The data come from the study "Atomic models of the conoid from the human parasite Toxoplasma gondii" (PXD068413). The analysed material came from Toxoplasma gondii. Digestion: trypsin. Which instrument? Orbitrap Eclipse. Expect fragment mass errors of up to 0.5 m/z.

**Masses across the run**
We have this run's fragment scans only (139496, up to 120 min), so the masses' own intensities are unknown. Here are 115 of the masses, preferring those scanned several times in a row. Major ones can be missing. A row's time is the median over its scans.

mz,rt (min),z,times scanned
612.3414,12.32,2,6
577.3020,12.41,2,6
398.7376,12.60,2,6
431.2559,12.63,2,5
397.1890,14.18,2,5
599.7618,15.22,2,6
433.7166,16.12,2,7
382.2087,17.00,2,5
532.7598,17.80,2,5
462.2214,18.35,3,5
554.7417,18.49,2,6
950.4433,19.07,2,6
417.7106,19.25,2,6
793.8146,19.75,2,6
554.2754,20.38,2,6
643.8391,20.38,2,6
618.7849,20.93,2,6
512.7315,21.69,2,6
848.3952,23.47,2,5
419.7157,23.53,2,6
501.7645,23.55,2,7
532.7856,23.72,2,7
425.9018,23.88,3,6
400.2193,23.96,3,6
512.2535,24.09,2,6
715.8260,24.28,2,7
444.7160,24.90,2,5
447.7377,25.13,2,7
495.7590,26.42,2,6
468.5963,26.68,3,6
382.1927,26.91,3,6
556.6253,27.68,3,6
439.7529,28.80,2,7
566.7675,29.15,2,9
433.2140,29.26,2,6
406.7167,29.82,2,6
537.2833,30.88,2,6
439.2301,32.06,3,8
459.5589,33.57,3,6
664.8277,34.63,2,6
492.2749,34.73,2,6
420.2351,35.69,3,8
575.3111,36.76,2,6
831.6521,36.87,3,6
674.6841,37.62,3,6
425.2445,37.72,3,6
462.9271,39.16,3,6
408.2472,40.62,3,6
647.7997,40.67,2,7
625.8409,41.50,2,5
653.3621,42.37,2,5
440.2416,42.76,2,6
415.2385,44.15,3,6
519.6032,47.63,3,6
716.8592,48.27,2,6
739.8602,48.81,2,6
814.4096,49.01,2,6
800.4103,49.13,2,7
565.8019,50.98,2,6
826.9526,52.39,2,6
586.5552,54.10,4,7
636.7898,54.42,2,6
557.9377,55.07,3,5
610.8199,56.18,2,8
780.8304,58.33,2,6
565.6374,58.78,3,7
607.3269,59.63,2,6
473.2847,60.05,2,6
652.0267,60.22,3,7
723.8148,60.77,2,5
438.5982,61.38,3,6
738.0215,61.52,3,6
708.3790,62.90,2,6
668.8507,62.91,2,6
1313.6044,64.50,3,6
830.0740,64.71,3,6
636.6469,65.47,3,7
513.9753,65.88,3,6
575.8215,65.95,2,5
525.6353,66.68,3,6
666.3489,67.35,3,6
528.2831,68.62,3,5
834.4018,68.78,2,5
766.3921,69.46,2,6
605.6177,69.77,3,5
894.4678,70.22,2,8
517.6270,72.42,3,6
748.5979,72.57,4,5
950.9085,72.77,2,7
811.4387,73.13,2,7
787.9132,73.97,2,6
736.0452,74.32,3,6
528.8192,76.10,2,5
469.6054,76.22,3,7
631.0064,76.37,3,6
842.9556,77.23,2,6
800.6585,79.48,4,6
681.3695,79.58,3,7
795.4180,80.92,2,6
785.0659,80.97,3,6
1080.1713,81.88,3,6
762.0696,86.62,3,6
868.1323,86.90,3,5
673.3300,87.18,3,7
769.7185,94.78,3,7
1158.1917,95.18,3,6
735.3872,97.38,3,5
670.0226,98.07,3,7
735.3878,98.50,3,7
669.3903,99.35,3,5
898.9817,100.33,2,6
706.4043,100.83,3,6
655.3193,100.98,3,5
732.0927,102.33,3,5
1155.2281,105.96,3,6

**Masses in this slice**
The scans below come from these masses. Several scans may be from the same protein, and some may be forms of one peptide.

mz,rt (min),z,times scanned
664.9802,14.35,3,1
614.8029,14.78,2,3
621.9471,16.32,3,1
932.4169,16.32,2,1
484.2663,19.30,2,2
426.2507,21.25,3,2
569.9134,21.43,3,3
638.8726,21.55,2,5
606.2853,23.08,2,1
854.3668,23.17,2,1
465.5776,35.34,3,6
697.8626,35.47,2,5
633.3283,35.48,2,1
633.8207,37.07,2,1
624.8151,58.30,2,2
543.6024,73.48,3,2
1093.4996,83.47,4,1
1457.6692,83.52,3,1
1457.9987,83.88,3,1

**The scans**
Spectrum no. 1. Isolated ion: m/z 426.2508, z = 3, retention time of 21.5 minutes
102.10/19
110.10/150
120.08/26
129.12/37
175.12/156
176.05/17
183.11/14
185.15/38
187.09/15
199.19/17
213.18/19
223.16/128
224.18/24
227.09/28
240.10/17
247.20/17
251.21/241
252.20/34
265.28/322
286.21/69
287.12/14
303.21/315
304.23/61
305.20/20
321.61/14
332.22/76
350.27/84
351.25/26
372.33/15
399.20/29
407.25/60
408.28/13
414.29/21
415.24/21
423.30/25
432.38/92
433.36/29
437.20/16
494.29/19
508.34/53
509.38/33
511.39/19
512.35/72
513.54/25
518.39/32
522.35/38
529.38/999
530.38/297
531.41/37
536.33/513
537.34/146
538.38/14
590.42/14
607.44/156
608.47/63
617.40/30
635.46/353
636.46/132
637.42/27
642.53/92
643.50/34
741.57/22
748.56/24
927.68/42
Identified fragments:
y1 +R: 175.12
y2 +K: 303.21
y3 +E: 432.38
y4 +P: 529.38
y4++: 265.28
y5 +L: 642.53
y6 +V: 741.57
y8 +GE: 927.68
b2 +HL: 251.21
b3 +V: 350.27
b4 +G: 407.25
b5 +E: 536.33
b6 +V: 635.46
b7 +L: 748.56
b8++ +P: 423.30
y2-NH3: 286.21
y4-NH3: 512.35
b3-H2O: 332.22
b5-H2O: 518.39
b6-H2O: 617.40
a2: 223.16
a6: 607.44
immonium H: 110.10
b3 M+1: 351.25
b4 M+1: 408.28
y3 M+1: 433.36
y4-NH3 M+1: 513.54
y4 M+1: 530.38
b5 M+1: 537.34
b6 M+1: 636.46
y5 M+1: 643.50
Best hit: HLVGEVLPEKR (secure)

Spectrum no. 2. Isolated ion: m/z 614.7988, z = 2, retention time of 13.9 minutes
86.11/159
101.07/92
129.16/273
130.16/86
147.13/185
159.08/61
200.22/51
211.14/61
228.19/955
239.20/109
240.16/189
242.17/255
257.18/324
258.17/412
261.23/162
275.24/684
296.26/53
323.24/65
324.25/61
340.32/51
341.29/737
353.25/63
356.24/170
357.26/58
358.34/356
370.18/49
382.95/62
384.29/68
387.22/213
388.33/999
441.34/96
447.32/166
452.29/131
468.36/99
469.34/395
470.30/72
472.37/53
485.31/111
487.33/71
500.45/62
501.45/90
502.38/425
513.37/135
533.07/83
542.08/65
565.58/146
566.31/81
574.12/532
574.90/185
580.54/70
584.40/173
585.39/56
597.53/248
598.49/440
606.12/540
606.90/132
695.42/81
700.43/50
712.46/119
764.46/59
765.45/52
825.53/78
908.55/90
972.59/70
Identified fragments:
y1 +K: 147.13
y2 +N: 261.23
y3 +W: 447.32
y4 +H: 584.40
y5 +Q: 712.46
y6 +I: 825.53
y7 +M(+15.99): 972.59
b2 +QQ: 257.18
y1-H2O: 129.16
y4-H2O: 566.31
y5-NH3: 695.42
b2-H2O: 239.20
b2-NH3: 240.16
b3-NH3: 387.22
b6-H2O: 764.46
a1: 101.07
parent-H2O++: 606.12
immonium L/I: 86.11
immonium W: 159.08
y4 M+1: 585.39
Best hit: QQM(+15.99)IQHWNK (secure)

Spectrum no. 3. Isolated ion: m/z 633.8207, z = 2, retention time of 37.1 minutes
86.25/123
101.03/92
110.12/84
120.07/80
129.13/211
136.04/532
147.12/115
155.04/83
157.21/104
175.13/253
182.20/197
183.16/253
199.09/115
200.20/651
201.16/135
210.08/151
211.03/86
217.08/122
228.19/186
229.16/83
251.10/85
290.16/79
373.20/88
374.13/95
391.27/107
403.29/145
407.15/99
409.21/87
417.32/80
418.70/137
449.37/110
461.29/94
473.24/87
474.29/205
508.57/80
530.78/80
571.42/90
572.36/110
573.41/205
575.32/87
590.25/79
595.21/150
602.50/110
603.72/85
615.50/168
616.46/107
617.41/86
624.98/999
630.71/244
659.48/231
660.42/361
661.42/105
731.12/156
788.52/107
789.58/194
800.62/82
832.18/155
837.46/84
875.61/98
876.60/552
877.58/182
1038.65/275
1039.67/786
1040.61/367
Identified fragments:
y1 +R: 175.13
y2 +N(+0.98): 290.16
y3 +L: 403.29
y4 +A: 474.29
y5 +V: 573.41
y6 +S: 660.42
y7 +E: 789.58
y8 +S: 876.60
y9 +Y: 1039.67
b2 +QV: 228.19
b3 +Y: 391.27
y1-H2O: 157.21
b2-H2O: 210.08
b3-H2O: 373.20
b4-NH3: 461.29
b5-NH3: 590.25
a2: 200.20
parent-H2O++: 624.98
immonium L/I: 86.25
immonium Y: 136.04
y6 M+1: 661.42
y8 M+1: 877.58
y9 M+1: 1040.61
Best hit: QVYSESVALN(+0.98)R (secure)

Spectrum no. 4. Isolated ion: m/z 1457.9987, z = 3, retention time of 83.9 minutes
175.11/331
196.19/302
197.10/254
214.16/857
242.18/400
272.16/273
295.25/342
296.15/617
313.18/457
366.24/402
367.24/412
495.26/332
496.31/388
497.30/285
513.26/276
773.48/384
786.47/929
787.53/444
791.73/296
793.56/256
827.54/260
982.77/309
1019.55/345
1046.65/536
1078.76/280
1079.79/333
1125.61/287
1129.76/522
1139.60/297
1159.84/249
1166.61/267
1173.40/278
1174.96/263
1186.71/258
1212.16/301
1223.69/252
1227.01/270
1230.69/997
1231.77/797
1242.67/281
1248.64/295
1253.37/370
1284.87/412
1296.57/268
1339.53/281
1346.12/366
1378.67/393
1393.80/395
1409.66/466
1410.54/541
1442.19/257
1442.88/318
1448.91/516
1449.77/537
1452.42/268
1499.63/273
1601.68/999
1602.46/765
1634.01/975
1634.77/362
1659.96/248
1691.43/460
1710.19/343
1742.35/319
Identified fragments:
y1 +R: 175.11
y7: 786.47
y9 +PY: 1046.65
y11 +PS: 1230.69
y13 +AF: 1448.91
y21++: 1129.76
y23++ +M(+15.99)Y: 1284.87
y26++ +Q(+0.98)GE: 1442.19
y27++ +D: 1499.63
y30++ +GPN: 1634.01
y31++ +D: 1691.43
b2 +QI: 242.18
b3 +A: 313.18
b5 +AE: 513.26
b21++: 1186.71
b3-H2O: 295.25
b7-H2O: 773.48
b12-H2O: 1242.67
a2: 214.16
y34-H2O+++ or b22-NH3++: 1227.01
parent-H2O+++: 1452.42
y7 M+1: 787.53
y11 M+1: 1231.77
y13 M+1: 1449.77
Best hit: QIAAEYDVTDGPNDQ(+0.98)GEM(+15.99)YTRPGILGDAFPSPYPNEEAAR (outside chance); or QIAAEYDVTDGPNDQGEM(+15.99)YTRPGILGDAFPSPYPN(+0.98)EEAAR (outside chance); or QIAAEYDVTDGPNDQGEM(+15.99)YTRPGILGDAFPSPYPNEEAAR selected as M+1 (outside chance); or QIAAEYDVTDGPN(+0.98)DQGEM(+15.99)YTRPGILGDAFPSPYPNEEAAR (outside chance)

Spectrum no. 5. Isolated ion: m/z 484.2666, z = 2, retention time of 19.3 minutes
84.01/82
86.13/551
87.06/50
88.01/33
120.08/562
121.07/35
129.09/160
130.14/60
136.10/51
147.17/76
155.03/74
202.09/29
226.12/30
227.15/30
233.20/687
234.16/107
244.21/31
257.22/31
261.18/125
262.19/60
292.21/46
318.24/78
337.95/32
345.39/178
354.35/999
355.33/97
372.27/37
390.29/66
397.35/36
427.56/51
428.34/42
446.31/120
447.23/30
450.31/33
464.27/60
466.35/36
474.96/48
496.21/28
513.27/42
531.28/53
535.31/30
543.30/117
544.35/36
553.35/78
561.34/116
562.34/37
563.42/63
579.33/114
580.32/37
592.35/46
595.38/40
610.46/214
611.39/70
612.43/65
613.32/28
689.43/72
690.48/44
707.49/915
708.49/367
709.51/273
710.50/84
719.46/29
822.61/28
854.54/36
Identified fragments:
y1 +K: 147.17
y2 +D: 262.19
y3 +K: 390.29
y4 +Y: 553.35
y5 +G: 610.46
y6 +P: 707.49
y6++: 354.35
y7 +F: 854.54
b2 +LF: 261.18
y1-H2O: 129.09
y3-H2O: 372.27
y4-H2O: 535.31
y5-H2O: 592.35
b4-H2O: 397.35
b5-NH3: 561.34
a2: 233.20
y6-H2O++ or b6-NH3++: 345.39
immonium F: 120.08
immonium Y: 136.10
b5-NH3 M+1: 562.34
y5 M+1: 611.39
y6 M+1: 708.49
Best hit: LFPGYKDK (secure)

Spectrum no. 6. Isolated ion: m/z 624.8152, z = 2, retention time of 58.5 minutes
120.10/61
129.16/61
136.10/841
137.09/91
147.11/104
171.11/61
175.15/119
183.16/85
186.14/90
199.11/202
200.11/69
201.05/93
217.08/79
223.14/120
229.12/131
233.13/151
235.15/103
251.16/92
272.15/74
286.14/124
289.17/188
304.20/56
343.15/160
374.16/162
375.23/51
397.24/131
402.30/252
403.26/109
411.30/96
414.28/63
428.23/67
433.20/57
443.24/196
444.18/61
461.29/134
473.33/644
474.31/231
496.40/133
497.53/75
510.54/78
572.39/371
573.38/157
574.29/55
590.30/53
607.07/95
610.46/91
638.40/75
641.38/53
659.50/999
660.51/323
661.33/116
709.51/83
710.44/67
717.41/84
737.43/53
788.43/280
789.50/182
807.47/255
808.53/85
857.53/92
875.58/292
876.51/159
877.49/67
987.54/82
Identified fragments:
y1 +R: 175.15
y2 +N: 289.17
y3 +L: 402.30
y4 +A: 473.33
y5 +V: 572.39
y6 +S: 659.50
y7 +E: 788.43
y8 +S: 875.58
b3 +(-17.03)-QVY: 374.16
b4 +S: 461.29
b5 +E: 590.30
y2-NH3: 272.15
y6-H2O: 641.38
y8-H2O: 857.53
b4-H2O: 443.24
a2: 183.16
a4: 433.20
immonium Y: 136.10
b3 M+1: 375.23
y4 M+1: 474.31
y5 M+1: 573.38
y6 M+1: 660.51
y7 M+1: 789.50
y8 M+1: 876.51
Best hit: (-17.03)-QVYSESVALNR (secure)

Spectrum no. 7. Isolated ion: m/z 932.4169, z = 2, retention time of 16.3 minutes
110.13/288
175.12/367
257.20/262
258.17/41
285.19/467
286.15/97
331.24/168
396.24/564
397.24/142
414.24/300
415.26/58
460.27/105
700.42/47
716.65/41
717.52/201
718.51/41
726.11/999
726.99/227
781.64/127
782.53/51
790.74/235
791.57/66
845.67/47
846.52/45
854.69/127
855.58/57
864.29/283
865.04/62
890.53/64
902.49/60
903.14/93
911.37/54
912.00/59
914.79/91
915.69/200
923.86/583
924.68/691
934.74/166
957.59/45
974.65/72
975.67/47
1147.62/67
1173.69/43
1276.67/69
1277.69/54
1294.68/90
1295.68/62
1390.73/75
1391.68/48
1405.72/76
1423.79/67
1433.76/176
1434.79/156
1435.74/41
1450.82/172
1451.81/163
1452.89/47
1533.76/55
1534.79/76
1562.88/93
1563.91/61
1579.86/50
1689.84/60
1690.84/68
Identified fragments:
y1 +R: 175.12
y2 +R: 331.24
y3 +E: 460.27
y5 +QE: 717.52
y7 +QE: 974.65
y11: 1450.82
y11++: 726.11
y12 +E: 1579.86
y12++: 790.74
y13++ +F: 864.29
b2 +HF: 285.19
b3 +E: 414.24
b7: 890.53
b9 +QE: 1147.62
b12 +QEE: 1533.76
b13 +R: 1689.84
y5-NH3: 700.42
y7-NH3: 957.59
y9-NH3: 1173.69
y11-NH3: 1433.76
y12-H2O++: 781.64
b3-H2O: 396.24
a2: 257.20
parent-H2O++: 923.86
b3-H2O M+1: 397.24
b3 M+1: 415.26
y5 M+1: 718.51
y7 M+1: 975.67
y11-NH3 M+1: 1434.79
y11 M+1: 1451.81
b13 M+1: 1690.84
Best hit: HFEPYSEQEQEERR (secure)

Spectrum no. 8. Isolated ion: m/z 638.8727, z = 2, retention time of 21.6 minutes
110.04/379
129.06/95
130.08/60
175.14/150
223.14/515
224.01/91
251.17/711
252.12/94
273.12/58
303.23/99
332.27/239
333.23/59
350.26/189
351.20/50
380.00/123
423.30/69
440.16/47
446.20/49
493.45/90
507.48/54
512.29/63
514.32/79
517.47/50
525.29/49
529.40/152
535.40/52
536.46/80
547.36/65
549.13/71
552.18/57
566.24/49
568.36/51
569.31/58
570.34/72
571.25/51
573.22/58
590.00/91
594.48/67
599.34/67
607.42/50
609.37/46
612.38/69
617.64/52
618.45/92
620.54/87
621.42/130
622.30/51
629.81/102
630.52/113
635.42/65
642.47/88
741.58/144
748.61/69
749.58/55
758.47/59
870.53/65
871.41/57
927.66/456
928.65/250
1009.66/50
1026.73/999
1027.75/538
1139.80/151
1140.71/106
Same neutral mass as scan 1, at another charge and at about the same time. Recurring here: that scan's b6, b7, y1, y2, y4, y5, y6 and y8.
Identified fragments:
y1 +R: 175.14
y2 +K: 303.23
y4 +PE: 529.40
y5 +L: 642.47
y6 +V: 741.58
y7 +E: 870.53
y8 +G: 927.66
y9 +V: 1026.73
y10 +L: 1139.80
b2 +HL: 251.17
b3 +V: 350.26
b5 +GE: 536.46
b6 +V: 635.42
b7 +L: 748.61
y4-NH3: 512.29
y9-NH3: 1009.66
b3-H2O: 332.27
b6-NH3: 618.45
a2: 223.14
a6: 607.42
parent-H2O++: 629.81
b3 M+1: 351.20
y8 M+1: 928.65
y9 M+1: 1027.75
y10 M+1: 1140.71
Best hit: HLVGEVLPEKR (secure)

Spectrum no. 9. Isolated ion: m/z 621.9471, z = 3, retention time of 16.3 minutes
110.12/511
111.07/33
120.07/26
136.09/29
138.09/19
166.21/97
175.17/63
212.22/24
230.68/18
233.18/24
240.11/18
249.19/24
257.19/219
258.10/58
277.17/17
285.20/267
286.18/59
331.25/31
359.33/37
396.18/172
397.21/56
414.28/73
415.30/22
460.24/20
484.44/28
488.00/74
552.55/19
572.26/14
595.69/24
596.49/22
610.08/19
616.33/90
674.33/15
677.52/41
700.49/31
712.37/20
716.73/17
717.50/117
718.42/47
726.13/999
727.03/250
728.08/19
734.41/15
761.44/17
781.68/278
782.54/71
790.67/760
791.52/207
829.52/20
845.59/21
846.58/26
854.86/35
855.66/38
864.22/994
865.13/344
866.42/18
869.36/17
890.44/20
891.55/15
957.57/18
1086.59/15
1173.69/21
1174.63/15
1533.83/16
Same neutral mass as scan 7, in a different charge state and at about the same time. Shared peaks include scan 7's b3, b7, y1, y2, y5, y11++, y12++ and y13++.
Identified fragments:
y1 +R: 175.17
y2 +R: 331.25
y2++: 166.21
y5 +QEE: 717.50
y5++: 359.33
y6 +E: 846.58
y7++ +Q: 488.00
y9++ +SE: 595.69
y10++ +Y: 677.52
y11++ +P: 726.13
y11+++: 484.44
y12++ +E: 790.67
y13++ +F: 864.22
b2 +HF: 285.20
b3 +E: 414.28
b6 +PYS: 761.44
b7 +E: 890.44
b13++: 845.59
y5-NH3: 700.49
y6-NH3: 829.52
y12-H2O++: 781.68
y13-H2O++: 854.86
b3-H2O: 396.18
a2: 257.19
parent-H2O+++: 616.33
immonium H: 110.12
immonium F: 120.07
immonium Y: 136.09
b3-H2O M+1: 397.21
b3 M+1: 415.30
y5 M+1: 718.42
Best hit: HFEPYSEQEQEERR (secure)

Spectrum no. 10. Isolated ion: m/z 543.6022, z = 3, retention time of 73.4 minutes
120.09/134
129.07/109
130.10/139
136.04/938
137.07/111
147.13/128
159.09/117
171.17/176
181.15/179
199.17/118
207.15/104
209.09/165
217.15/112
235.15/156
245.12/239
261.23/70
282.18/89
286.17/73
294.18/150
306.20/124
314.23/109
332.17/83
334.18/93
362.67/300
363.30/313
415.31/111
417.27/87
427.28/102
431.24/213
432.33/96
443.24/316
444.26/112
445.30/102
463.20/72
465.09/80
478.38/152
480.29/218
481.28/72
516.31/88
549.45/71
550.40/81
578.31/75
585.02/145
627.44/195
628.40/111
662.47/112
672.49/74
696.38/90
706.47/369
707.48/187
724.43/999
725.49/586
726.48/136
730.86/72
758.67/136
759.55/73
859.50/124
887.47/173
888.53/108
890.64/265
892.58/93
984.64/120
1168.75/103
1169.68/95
Identified fragments:
y1 +K: 147.13
y2 +F: 294.18
y3 +W: 480.29
y4 +F: 627.44
y4++: 314.23
y5 +P: 724.43
y6 +Y: 887.47
y9 +PPS: 1168.75
y9++: 585.02
y1-NH3: 130.10
y3-NH3: 463.20
y5-H2O: 706.47
b2-H2O: 209.09
b3-H2O: 306.20
b4-H2O: 443.24
a2: 199.17
y5++ or b7-H2O++: 362.67
immonium F: 120.09
immonium Y: 136.04
immonium W: 159.09
y3 M+1: 481.28
y5-H2O M+1: 707.48
y5 M+1: 725.49
y6 M+1: 888.53
y9 M+1: 1169.68
Best hit: EPPHPPSYPFWFK (secure)

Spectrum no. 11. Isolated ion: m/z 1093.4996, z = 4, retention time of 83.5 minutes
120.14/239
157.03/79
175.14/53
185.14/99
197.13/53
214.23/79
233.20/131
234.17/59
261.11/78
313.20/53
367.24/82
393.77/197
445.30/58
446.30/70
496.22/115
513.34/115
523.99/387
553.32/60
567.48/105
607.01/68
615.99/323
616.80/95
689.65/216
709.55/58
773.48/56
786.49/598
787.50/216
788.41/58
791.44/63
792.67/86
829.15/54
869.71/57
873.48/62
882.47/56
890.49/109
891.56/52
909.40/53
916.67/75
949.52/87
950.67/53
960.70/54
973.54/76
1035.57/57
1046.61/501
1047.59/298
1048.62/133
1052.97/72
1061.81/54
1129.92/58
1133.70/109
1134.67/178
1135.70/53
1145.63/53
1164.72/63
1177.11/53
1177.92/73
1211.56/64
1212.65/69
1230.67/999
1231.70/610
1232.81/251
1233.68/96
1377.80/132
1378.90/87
Identified fragments:
y1 +R: 175.14
y4 +EAA: 446.30
y7 +PNE: 786.49
y7++: 393.77
y8 +Y: 949.52
y9 +P: 1046.61
y9++: 523.99
y10 +S: 1133.70
y10++: 567.48
y11 +P: 1230.67
y11++: 615.99
y12 +F: 1377.80
y12++: 689.65
y21++: 1129.92
b3 +QIA: 313.20
b5 +AE: 513.34
b7 +YD: 791.44
b8 +V: 890.49
y11-H2O: 1212.65
b4-NH3: 367.24
b7-H2O: 773.48
b8-NH3: 873.48
b9-H2O: 973.54
b11-H2O: 1145.63
b21-H2O++: 1177.11
a2: 214.23
immonium F: 120.14
y7 M+1: 787.50
b8 M+1: 891.56
y8 M+1: 950.67
y9 M+1: 1047.59
y11 M+1: 1231.70
y12 M+1: 1378.90
Best hit: QIAAEYDVTDGPNDQGEM(+15.99)YTRPGILGDAFPSPYPNEEAAR (probable)

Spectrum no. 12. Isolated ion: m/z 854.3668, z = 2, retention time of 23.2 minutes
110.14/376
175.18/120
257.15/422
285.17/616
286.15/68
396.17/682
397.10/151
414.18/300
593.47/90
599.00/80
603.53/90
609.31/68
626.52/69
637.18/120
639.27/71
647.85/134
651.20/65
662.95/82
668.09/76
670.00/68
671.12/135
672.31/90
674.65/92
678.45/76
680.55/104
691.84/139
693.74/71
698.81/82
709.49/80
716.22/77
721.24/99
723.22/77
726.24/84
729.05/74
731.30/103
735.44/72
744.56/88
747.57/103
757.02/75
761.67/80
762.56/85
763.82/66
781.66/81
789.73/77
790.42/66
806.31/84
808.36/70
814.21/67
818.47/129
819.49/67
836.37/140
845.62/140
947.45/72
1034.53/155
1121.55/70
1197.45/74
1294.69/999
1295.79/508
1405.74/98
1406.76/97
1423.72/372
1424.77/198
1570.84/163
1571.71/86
Relative to scan 7, the neutral mass is about 156.10 Da lighter. Shared peaks include that scan's b2, b3 and y1. Moved by the same mass, divided by the ion's charge: scan 7's y7 to 818.47 (y6 here), y11 to 1294.69 (y10 here), y11++ to 647.85 (y10++ here), y12 to 1423.72 (y11 here).
Identified fragments:
y1 +R: 175.18
y6: 818.47
y7 +E: 947.45
y8 +S: 1034.53
y9 +Y: 1197.45
y10 +P: 1294.69
y10++: 647.85
y11 +E: 1423.72
y12 +F: 1570.84
b2 +HF: 285.17
b3 +E: 414.18
y11-H2O: 1405.74
b3-H2O: 396.17
a2: 257.15
parent-H2O++: 845.62
b3-H2O M+1: 397.10
y6 M+1: 819.49
y10 M+1: 1295.79
y11-H2O M+1: 1406.76
y11 M+1: 1424.77
y12 M+1: 1571.71
Best hit: HFEPYSEQEQEER (secure)

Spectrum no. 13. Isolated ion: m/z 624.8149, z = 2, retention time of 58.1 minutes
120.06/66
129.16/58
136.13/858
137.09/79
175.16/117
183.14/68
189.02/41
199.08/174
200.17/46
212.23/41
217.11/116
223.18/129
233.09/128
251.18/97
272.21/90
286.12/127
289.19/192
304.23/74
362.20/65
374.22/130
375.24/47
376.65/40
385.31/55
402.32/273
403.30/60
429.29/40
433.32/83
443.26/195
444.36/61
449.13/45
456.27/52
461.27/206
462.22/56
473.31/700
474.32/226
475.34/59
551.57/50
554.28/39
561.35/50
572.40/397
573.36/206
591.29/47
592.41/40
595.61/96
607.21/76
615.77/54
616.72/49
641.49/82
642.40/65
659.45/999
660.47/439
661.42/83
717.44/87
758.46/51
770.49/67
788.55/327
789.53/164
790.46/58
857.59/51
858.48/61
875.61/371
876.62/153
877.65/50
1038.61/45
Same precursor as scan 6 and at about the same time. Shared peaks include that scan's y1, y2, y3, y4, y5, y6, y7 and y8.
Identified fragments:
y1 +R: 175.16
y2 +N: 289.19
y3 +L: 402.32
y4 +A: 473.31
y5 +V: 572.40
y6 +S: 659.45
y7 +E: 788.55
y8 +S: 875.61
y9 +Y: 1038.61
b3 +(-17.03)-QVY: 374.22
b4 +S: 461.27
y2-NH3: 272.21
y3-NH3: 385.31
y4-NH3: 456.27
y6-H2O: 641.49
y7-H2O: 770.49
y8-H2O: 857.59
y8-NH3: 858.48
b4-H2O: 443.26
b7-H2O: 758.46
a2: 183.14
a4: 433.32
immonium Y: 136.13
b3 M+1: 375.24
y3 M+1: 403.30
b4 M+1: 462.22
y4 M+1: 474.32
y6 M+1: 660.47
y7 M+1: 789.53
y8 M+1: 876.62
Best hit: (-17.03)-QVYSESVALNR (secure)

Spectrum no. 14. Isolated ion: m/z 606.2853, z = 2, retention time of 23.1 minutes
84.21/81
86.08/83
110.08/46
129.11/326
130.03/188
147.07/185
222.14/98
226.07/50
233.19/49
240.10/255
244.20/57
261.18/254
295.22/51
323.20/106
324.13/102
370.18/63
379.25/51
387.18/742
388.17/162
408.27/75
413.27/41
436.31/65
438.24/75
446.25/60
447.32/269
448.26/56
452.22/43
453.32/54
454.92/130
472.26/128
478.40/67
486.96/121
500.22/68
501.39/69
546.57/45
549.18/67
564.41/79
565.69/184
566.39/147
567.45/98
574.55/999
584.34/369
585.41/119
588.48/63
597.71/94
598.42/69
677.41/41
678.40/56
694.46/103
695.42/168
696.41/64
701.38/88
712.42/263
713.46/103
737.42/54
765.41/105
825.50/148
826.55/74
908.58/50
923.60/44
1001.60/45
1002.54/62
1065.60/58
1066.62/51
Against scan 2, this peptide measures about 17.03 Da lighter. Shared peaks include scan 2's y1, y2, y3, y4, y5 and y6. Shifted by that mass: that scan's b2 to 240.10.
Identified fragments:
y1 +K: 147.07
y2 +N: 261.18
y3 +W: 447.32
y4 +H: 584.34
y5 +Q: 712.42
y6 +I: 825.50
y6++: 413.27
y7++ +M(+15.99): 486.96
b2 +(-17.03)-QQ: 240.10
b3 +M(+15.99): 387.18
b4 +I: 500.22
b6 +QH: 765.41
b8 +WN: 1065.60
y1-H2O: 129.11
y2-NH3: 244.20
y5-NH3: 695.42
b2-H2O: 222.14
b3-NH3: 370.18
a1: 84.21
a4: 472.26
a6: 737.42
immonium L/I: 86.08
immonium H: 110.08
b3 M+1: 388.17
y3 M+1: 448.26
y4 M+1: 585.41
y5-NH3 M+1: 696.41
y5 M+1: 713.46
y6 M+1: 826.55
Best hit: (-17.03)-QQM(+15.99)IQHWNK (secure)

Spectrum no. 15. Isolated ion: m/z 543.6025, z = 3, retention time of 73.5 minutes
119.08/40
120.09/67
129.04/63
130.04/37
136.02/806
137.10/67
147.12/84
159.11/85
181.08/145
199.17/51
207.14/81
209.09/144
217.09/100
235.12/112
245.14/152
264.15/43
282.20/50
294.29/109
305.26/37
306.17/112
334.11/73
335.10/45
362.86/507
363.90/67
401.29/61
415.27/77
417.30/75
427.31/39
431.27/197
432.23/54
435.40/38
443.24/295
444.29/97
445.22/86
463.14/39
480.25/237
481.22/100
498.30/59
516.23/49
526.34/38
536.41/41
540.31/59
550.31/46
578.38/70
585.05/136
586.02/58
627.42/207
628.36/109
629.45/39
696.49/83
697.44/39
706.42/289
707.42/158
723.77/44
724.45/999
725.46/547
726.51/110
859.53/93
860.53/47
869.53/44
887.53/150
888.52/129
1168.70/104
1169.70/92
The same precursor as scan 10 and at about the same time. The peaks in common include that scan's y1, y2, y3, y4, y5, y6, y9 and y9++.
Identified fragments:
y1 +K: 147.12
y2 +F: 294.29
y3 +W: 480.25
y4 +F: 627.42
y5 +P: 724.45
y6 +Y: 887.53
y8++ +PS: 536.41
y9 +P: 1168.70
y9++: 585.05
y5-H2O: 706.42
b2-H2O: 209.09
b3-H2O: 306.17
b4-H2O: 443.24
b5-H2O: 540.31
a2: 199.17
y5++ or b7-H2O++: 362.86
immonium F: 120.09
immonium Y: 136.02
immonium W: 159.11
y3 M+1: 481.22
y4 M+1: 628.36
y5 M+1: 725.46
y9 M+1: 1169.70
Best hit: EPPHPPSYPFWFK (secure)

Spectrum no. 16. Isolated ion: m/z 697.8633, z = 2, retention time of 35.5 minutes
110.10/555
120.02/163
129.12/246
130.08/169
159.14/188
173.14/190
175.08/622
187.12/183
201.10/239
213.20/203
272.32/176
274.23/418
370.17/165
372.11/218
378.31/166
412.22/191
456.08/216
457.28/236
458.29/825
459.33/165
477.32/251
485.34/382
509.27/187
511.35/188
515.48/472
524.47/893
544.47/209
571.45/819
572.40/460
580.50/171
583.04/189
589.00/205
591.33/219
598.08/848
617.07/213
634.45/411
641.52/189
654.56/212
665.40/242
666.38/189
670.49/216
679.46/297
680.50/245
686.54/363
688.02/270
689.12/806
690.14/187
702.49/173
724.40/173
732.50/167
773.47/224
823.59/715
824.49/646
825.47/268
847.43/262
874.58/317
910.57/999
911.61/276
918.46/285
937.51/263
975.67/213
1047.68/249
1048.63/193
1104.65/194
Identified fragments:
y1 +R: 175.08
y2 +V: 274.23
y4 +PS: 458.29
y5 +I: 571.45
y6 +D: 686.54
y7 +H: 823.59
y8 +S: 910.57
y8++: 456.08
y9 +H: 1047.68
y9++: 524.47
y10++ +F: 598.08
y11++ +L: 654.56
b2 +SL: 201.10
b4 +FH: 485.34
b8: 937.51
a2: 173.14
a4: 457.28
a5: 544.47
parent-H2O++: 689.12
immonium H: 110.10
y4 M+1: 459.33
y8 M+1: 911.61
y9 M+1: 1048.63
Best hit: SLFHSHDIPSVR (secure)

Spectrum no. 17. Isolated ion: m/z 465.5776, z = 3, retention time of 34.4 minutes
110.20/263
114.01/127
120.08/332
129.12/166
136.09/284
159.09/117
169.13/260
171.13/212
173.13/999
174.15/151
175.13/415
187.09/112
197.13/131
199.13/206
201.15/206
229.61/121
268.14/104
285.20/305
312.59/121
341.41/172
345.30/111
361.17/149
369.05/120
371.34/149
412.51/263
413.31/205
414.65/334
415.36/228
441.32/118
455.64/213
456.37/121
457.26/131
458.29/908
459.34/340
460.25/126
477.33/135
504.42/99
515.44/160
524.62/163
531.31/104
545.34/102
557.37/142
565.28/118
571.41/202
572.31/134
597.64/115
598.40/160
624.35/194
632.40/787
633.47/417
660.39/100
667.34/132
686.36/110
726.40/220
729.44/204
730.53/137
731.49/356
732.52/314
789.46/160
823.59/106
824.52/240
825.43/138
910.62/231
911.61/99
Same neutral mass as scan 16, in a different charge state. The peaks in common include scan 16's b2, y1, y4, y5, y6, y7, y8 and y9++.
Identified fragments:
y1 +R: 175.13
y3 +SV: 361.17
y4 +P: 458.29
y5 +I: 571.41
y6 +D: 686.36
y7 +H: 823.59
y8 +S: 910.62
y9++ +H: 524.62
b2 +SL: 201.15
y4-NH3: 441.32
a2: 173.13
a4: 457.26
immonium H: 110.20
immonium F: 120.08
y4 M+1: 459.34
y8 M+1: 911.61
Best hit: SLFHSHDIPSVR (secure)

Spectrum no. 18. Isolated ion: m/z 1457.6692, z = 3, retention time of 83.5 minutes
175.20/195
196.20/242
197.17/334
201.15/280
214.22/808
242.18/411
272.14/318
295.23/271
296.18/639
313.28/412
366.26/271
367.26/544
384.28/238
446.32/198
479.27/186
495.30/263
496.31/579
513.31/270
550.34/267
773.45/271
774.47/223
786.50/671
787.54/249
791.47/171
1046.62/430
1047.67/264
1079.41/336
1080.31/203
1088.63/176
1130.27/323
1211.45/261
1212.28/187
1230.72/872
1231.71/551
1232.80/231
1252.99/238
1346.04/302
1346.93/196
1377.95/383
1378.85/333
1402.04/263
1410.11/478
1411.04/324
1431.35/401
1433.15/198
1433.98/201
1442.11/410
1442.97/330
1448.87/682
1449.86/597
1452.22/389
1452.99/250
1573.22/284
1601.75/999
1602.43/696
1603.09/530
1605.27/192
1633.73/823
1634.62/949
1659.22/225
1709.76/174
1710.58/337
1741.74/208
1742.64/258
The same neutral mass as scan 11, in a different charge state and at about the same time. The peaks in common include that scan's b3, b5, b7, y1, y4, y7, y9 and y11.
Identified fragments:
y1 +R: 175.20
y4 +EAA: 446.32
y7 +PNE: 786.50
y9 +PY: 1046.62
y11 +PS: 1230.72
y13 +AF: 1448.87
y20++: 1079.41
y22++ +YT: 1211.45
y25++ +GEM(+15.99): 1377.95
y26++ +Q: 1442.11
y30++: 1633.73
y32++ +TD: 1741.74
b2 +QI: 242.18
b3 +A: 313.28
b4 +A: 384.28
b5 +E: 513.31
b7 +YD: 791.47
b3-H2O: 295.23
b4-H2O: 366.26
b5-H2O: 495.30
b7-H2O: 773.45
b10-H2O: 1088.63
a2: 214.22
b5-NH3 or b9++: 496.31
y7 M+1: 787.54
y9 M+1: 1047.67
y11 M+1: 1231.71
y13 M+1: 1449.86
Best hit: QIAAEYDVTDGPNDQGEM(+15.99)YTRPGILGDAFPSPYPNEEAAR (probable)

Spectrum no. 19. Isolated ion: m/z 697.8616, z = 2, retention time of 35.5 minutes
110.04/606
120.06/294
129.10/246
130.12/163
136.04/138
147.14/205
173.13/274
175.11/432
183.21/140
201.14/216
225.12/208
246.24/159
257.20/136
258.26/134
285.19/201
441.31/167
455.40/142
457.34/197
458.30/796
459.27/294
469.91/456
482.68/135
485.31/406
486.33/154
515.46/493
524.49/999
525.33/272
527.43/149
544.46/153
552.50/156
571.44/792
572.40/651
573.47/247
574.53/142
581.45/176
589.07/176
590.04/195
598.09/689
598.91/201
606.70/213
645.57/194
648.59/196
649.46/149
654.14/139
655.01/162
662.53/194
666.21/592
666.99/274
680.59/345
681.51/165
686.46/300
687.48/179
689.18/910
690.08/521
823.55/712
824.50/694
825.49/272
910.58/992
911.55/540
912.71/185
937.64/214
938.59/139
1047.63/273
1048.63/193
The same neutral mass as scan 17, in a different charge state. Recurring here: scan 17's b2, y1, y4, y5, y6, y7, y8 and y9++.
Identified fragments:
y1 +R: 175.11
y4 +PSV: 458.30
y5 +I: 571.44
y6 +D: 686.46
y7 +H: 823.55
y8 +S: 910.58
y9 +H: 1047.63
y9++: 524.49
y10++ +F: 598.09
b2 +SL: 201.14
b4 +FH: 485.31
b8: 937.64
y2-NH3: 257.20
y4-NH3: 441.31
b2-H2O: 183.21
a2: 173.13
a4: 457.34
a5: 544.46
parent-H2O++: 689.18
immonium H: 110.04
immonium F: 120.06
y4 M+1: 459.27
b4 M+1: 486.33
y8 M+1: 911.55
b8 M+1: 938.59
y9 M+1: 1048.63
Best hit: SLFHSHDIPSVR (secure)

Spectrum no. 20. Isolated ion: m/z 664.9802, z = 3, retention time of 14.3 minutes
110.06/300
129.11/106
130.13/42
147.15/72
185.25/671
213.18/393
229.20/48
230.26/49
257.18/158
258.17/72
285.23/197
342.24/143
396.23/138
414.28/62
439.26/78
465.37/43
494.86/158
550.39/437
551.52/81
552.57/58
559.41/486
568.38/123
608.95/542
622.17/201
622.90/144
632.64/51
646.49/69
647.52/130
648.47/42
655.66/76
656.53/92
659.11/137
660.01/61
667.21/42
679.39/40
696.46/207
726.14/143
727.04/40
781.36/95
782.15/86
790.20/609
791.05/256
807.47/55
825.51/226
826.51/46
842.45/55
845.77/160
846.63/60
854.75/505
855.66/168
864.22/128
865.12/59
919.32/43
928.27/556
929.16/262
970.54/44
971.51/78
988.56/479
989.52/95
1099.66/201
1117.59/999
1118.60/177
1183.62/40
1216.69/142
Identified fragments:
y1 +K: 147.15
y3++ +RR: 230.26
y11+++: 494.86
y12++ +P: 790.20
y13++ +E: 854.75
y14++ +F: 928.27
b3 +HFE: 414.28
y1-H2O: 129.11
b3-H2O: 396.23
a2: 257.18
b2 or y2-H2O: 285.23
y12-NH3++ or y12-H2O++: 781.36
immonium H: 110.06
Best hit: HFEPYSEQEQEERRK selected as M+1 (secure)

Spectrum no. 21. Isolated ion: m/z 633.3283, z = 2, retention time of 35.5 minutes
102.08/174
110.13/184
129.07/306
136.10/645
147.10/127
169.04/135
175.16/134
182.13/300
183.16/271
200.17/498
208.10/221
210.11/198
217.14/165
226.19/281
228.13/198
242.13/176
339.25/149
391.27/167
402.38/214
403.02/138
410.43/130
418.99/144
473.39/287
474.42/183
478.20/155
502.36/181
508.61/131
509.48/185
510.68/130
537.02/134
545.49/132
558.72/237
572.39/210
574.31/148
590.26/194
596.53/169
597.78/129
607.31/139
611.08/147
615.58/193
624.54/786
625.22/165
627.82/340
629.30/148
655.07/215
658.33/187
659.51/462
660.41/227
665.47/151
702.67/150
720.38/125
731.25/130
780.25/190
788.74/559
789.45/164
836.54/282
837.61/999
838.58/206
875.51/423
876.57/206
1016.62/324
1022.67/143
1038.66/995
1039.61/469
Against scan 3, the neutral mass is about 0.98 Da lighter. The peaks in common include scan 3's b2, b3 and y1.
Identified fragments:
y1 +R: 175.16
y3 +LN: 402.38
y4 +A: 473.39
y5 +V: 572.39
y6 +S: 659.51
y7 +E: 788.74
y8 +S: 875.51
y9 +Y: 1038.66
b2 +QV: 228.13
b3 +Y: 391.27
b4 +S: 478.20
b5 +E: 607.31
a2: 200.17
a8: 836.54
parent-H2O++: 624.54
immonium Y: 136.10
y6 M+1: 660.41
y8 M+1: 876.57
y9 M+1: 1039.61
Best hit: QVYSESVALNR (secure)

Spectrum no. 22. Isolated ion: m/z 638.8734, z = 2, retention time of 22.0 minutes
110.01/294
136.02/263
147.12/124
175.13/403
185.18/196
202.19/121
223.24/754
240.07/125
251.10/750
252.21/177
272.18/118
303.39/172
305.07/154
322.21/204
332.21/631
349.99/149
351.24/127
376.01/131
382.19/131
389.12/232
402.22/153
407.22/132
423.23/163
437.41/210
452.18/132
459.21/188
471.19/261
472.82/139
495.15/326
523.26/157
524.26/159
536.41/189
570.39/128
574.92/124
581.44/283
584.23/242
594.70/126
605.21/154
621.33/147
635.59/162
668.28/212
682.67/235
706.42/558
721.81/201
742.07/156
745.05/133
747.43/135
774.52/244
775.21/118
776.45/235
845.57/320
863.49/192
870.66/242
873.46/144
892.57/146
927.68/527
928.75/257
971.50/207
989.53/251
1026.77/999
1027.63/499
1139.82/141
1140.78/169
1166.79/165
Same precursor as scan 8 and at about the same time. Shared peaks include that scan's b5, b6, y1, y2, y7, y8, y9 and y10.
Identified fragments:
y1 +R: 175.13
y2 +K: 303.39
y7: 870.66
y8 +G: 927.68
y9 +V: 1026.77
y10 +L: 1139.82
b2 +HL: 251.10
b4 +VG: 407.22
b5 +E: 536.41
b6 +V: 635.59
b8 +LP: 845.57
b3-H2O: 332.21
a2: 223.24
y8 M+1: 928.75
y9 M+1: 1027.63
Best hit: HLVGEVLPEKR (secure)

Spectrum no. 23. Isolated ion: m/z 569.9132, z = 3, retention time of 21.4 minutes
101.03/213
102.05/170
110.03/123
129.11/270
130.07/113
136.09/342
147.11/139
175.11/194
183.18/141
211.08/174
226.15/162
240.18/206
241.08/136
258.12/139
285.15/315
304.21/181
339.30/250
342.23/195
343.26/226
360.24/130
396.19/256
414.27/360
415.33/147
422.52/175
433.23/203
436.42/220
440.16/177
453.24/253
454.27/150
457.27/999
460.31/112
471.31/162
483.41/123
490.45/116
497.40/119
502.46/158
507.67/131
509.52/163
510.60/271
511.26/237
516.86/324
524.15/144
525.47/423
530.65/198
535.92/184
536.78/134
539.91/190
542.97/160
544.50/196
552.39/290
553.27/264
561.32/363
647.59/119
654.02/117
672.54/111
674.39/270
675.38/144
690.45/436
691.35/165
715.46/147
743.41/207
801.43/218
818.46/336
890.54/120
Same neutral mass as scan 12, at another charge, but 2 min earlier. Shared peaks include that scan's b2, b3, y1 and y6.
Identified fragments:
y1 +R: 175.11
y2 +E: 304.21
y3 +E: 433.23
y4 +Q: 561.32
y5 +E: 690.45
y6 +Q: 818.46
b2 +HF: 285.15
b3 +E: 414.27
b4 +P: 511.26
b5 +Y: 674.39
y6-NH3: 801.43
b3-H2O: 396.19
b6-H2O: 743.41
immonium Y: 136.09
b5 M+1: 675.38
y5 M+1: 691.35
Best hit: HFEPYSEQEQEER (secure)

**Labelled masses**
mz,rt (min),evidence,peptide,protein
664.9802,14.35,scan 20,HFEPYSEQEQEERRK selected as M+1,"Cytochrome c1, heme protein (A0A125YTU2)"
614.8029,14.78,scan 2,QQM(+15.99)IQHWNK,"Cytochrome c1, heme protein (A0A125YTU2)"
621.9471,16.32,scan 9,HFEPYSEQEQEERR,"Cytochrome c1, heme protein (A0A125YTU2)"
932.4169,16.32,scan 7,HFEPYSEQEQEERR,"Cytochrome c1, heme protein (A0A125YTU2)"
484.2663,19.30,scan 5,LFPGYKDK,"Cytochrome c1, heme protein (A0A125YTU2)"
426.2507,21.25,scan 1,HLVGEVLPEKR,"Cytochrome c1, heme protein (A0A125YTU2)"
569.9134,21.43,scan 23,HFEPYSEQEQEER,"Cytochrome c1, heme protein (A0A125YTU2)"
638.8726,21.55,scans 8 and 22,HLVGEVLPEKR,"Cytochrome c1, heme protein (A0A125YTU2)"
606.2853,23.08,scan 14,(-17.03)-QQM(+15.99)IQHWNK,"Cytochrome c1, heme protein (A0A125YTU2)"
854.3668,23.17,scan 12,HFEPYSEQEQEER,"Cytochrome c1, heme protein (A0A125YTU2)"
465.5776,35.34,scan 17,SLFHSHDIPSVR,"Cytochrome c1, heme protein (A0A125YTU2)"
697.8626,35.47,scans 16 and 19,SLFHSHDIPSVR,"Cytochrome c1, heme protein (A0A125YTU2)"
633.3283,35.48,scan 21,QVYSESVALNR,"Cytochrome c1, heme protein (A0A125YTU2)"
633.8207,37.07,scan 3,QVYSESVALN(+0.98)R,"Cytochrome c1, heme protein (A0A125YTU2)"
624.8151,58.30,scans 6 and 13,(-17.03)-QVYSESVALNR,"Cytochrome c1, heme protein (A0A125YTU2)"
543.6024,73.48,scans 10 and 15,EPPHPPSYPFWFK,"Cytochrome c1, heme protein (A0A125YTU2)"
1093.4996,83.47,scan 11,QIAAEYDVTDGPNDQGEM(+15.99)YTRPGILGDAFPSPYPNEEAAR,"Cytochrome c1, heme protein (A0A125YTU2)"
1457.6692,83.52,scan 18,QIAAEYDVTDGPNDQGEM(+15.99)YTRPGILGDAFPSPYPNEEAAR,"Cytochrome c1, heme protein (A0A125YTU2)"
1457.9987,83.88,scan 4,QIAAEYDVTDGPNDQ(+0.98)GEM(+15.99)YTRPGILGDAFPSPYPNEEAAR (only a guess),"Cytochrome c1, heme protein (A0A125YTU2), if the peptide is right"

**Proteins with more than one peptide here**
- Scans 1, 2, 3, 5, 6, 7, 8, 9, 10, 11, 12, 13, 14, 15, 16, 17, 18, 19, 20, 21, 22 and 23: 10 peptides of Cytochrome c1, heme protein (TGME49_246540, A0A125YTU2). These scans cover residues 12-19, 30-38, 43-53, 108-122, 158-182, 205-215 and 218-257 of its 398 residues. Scan 4 may belong here too.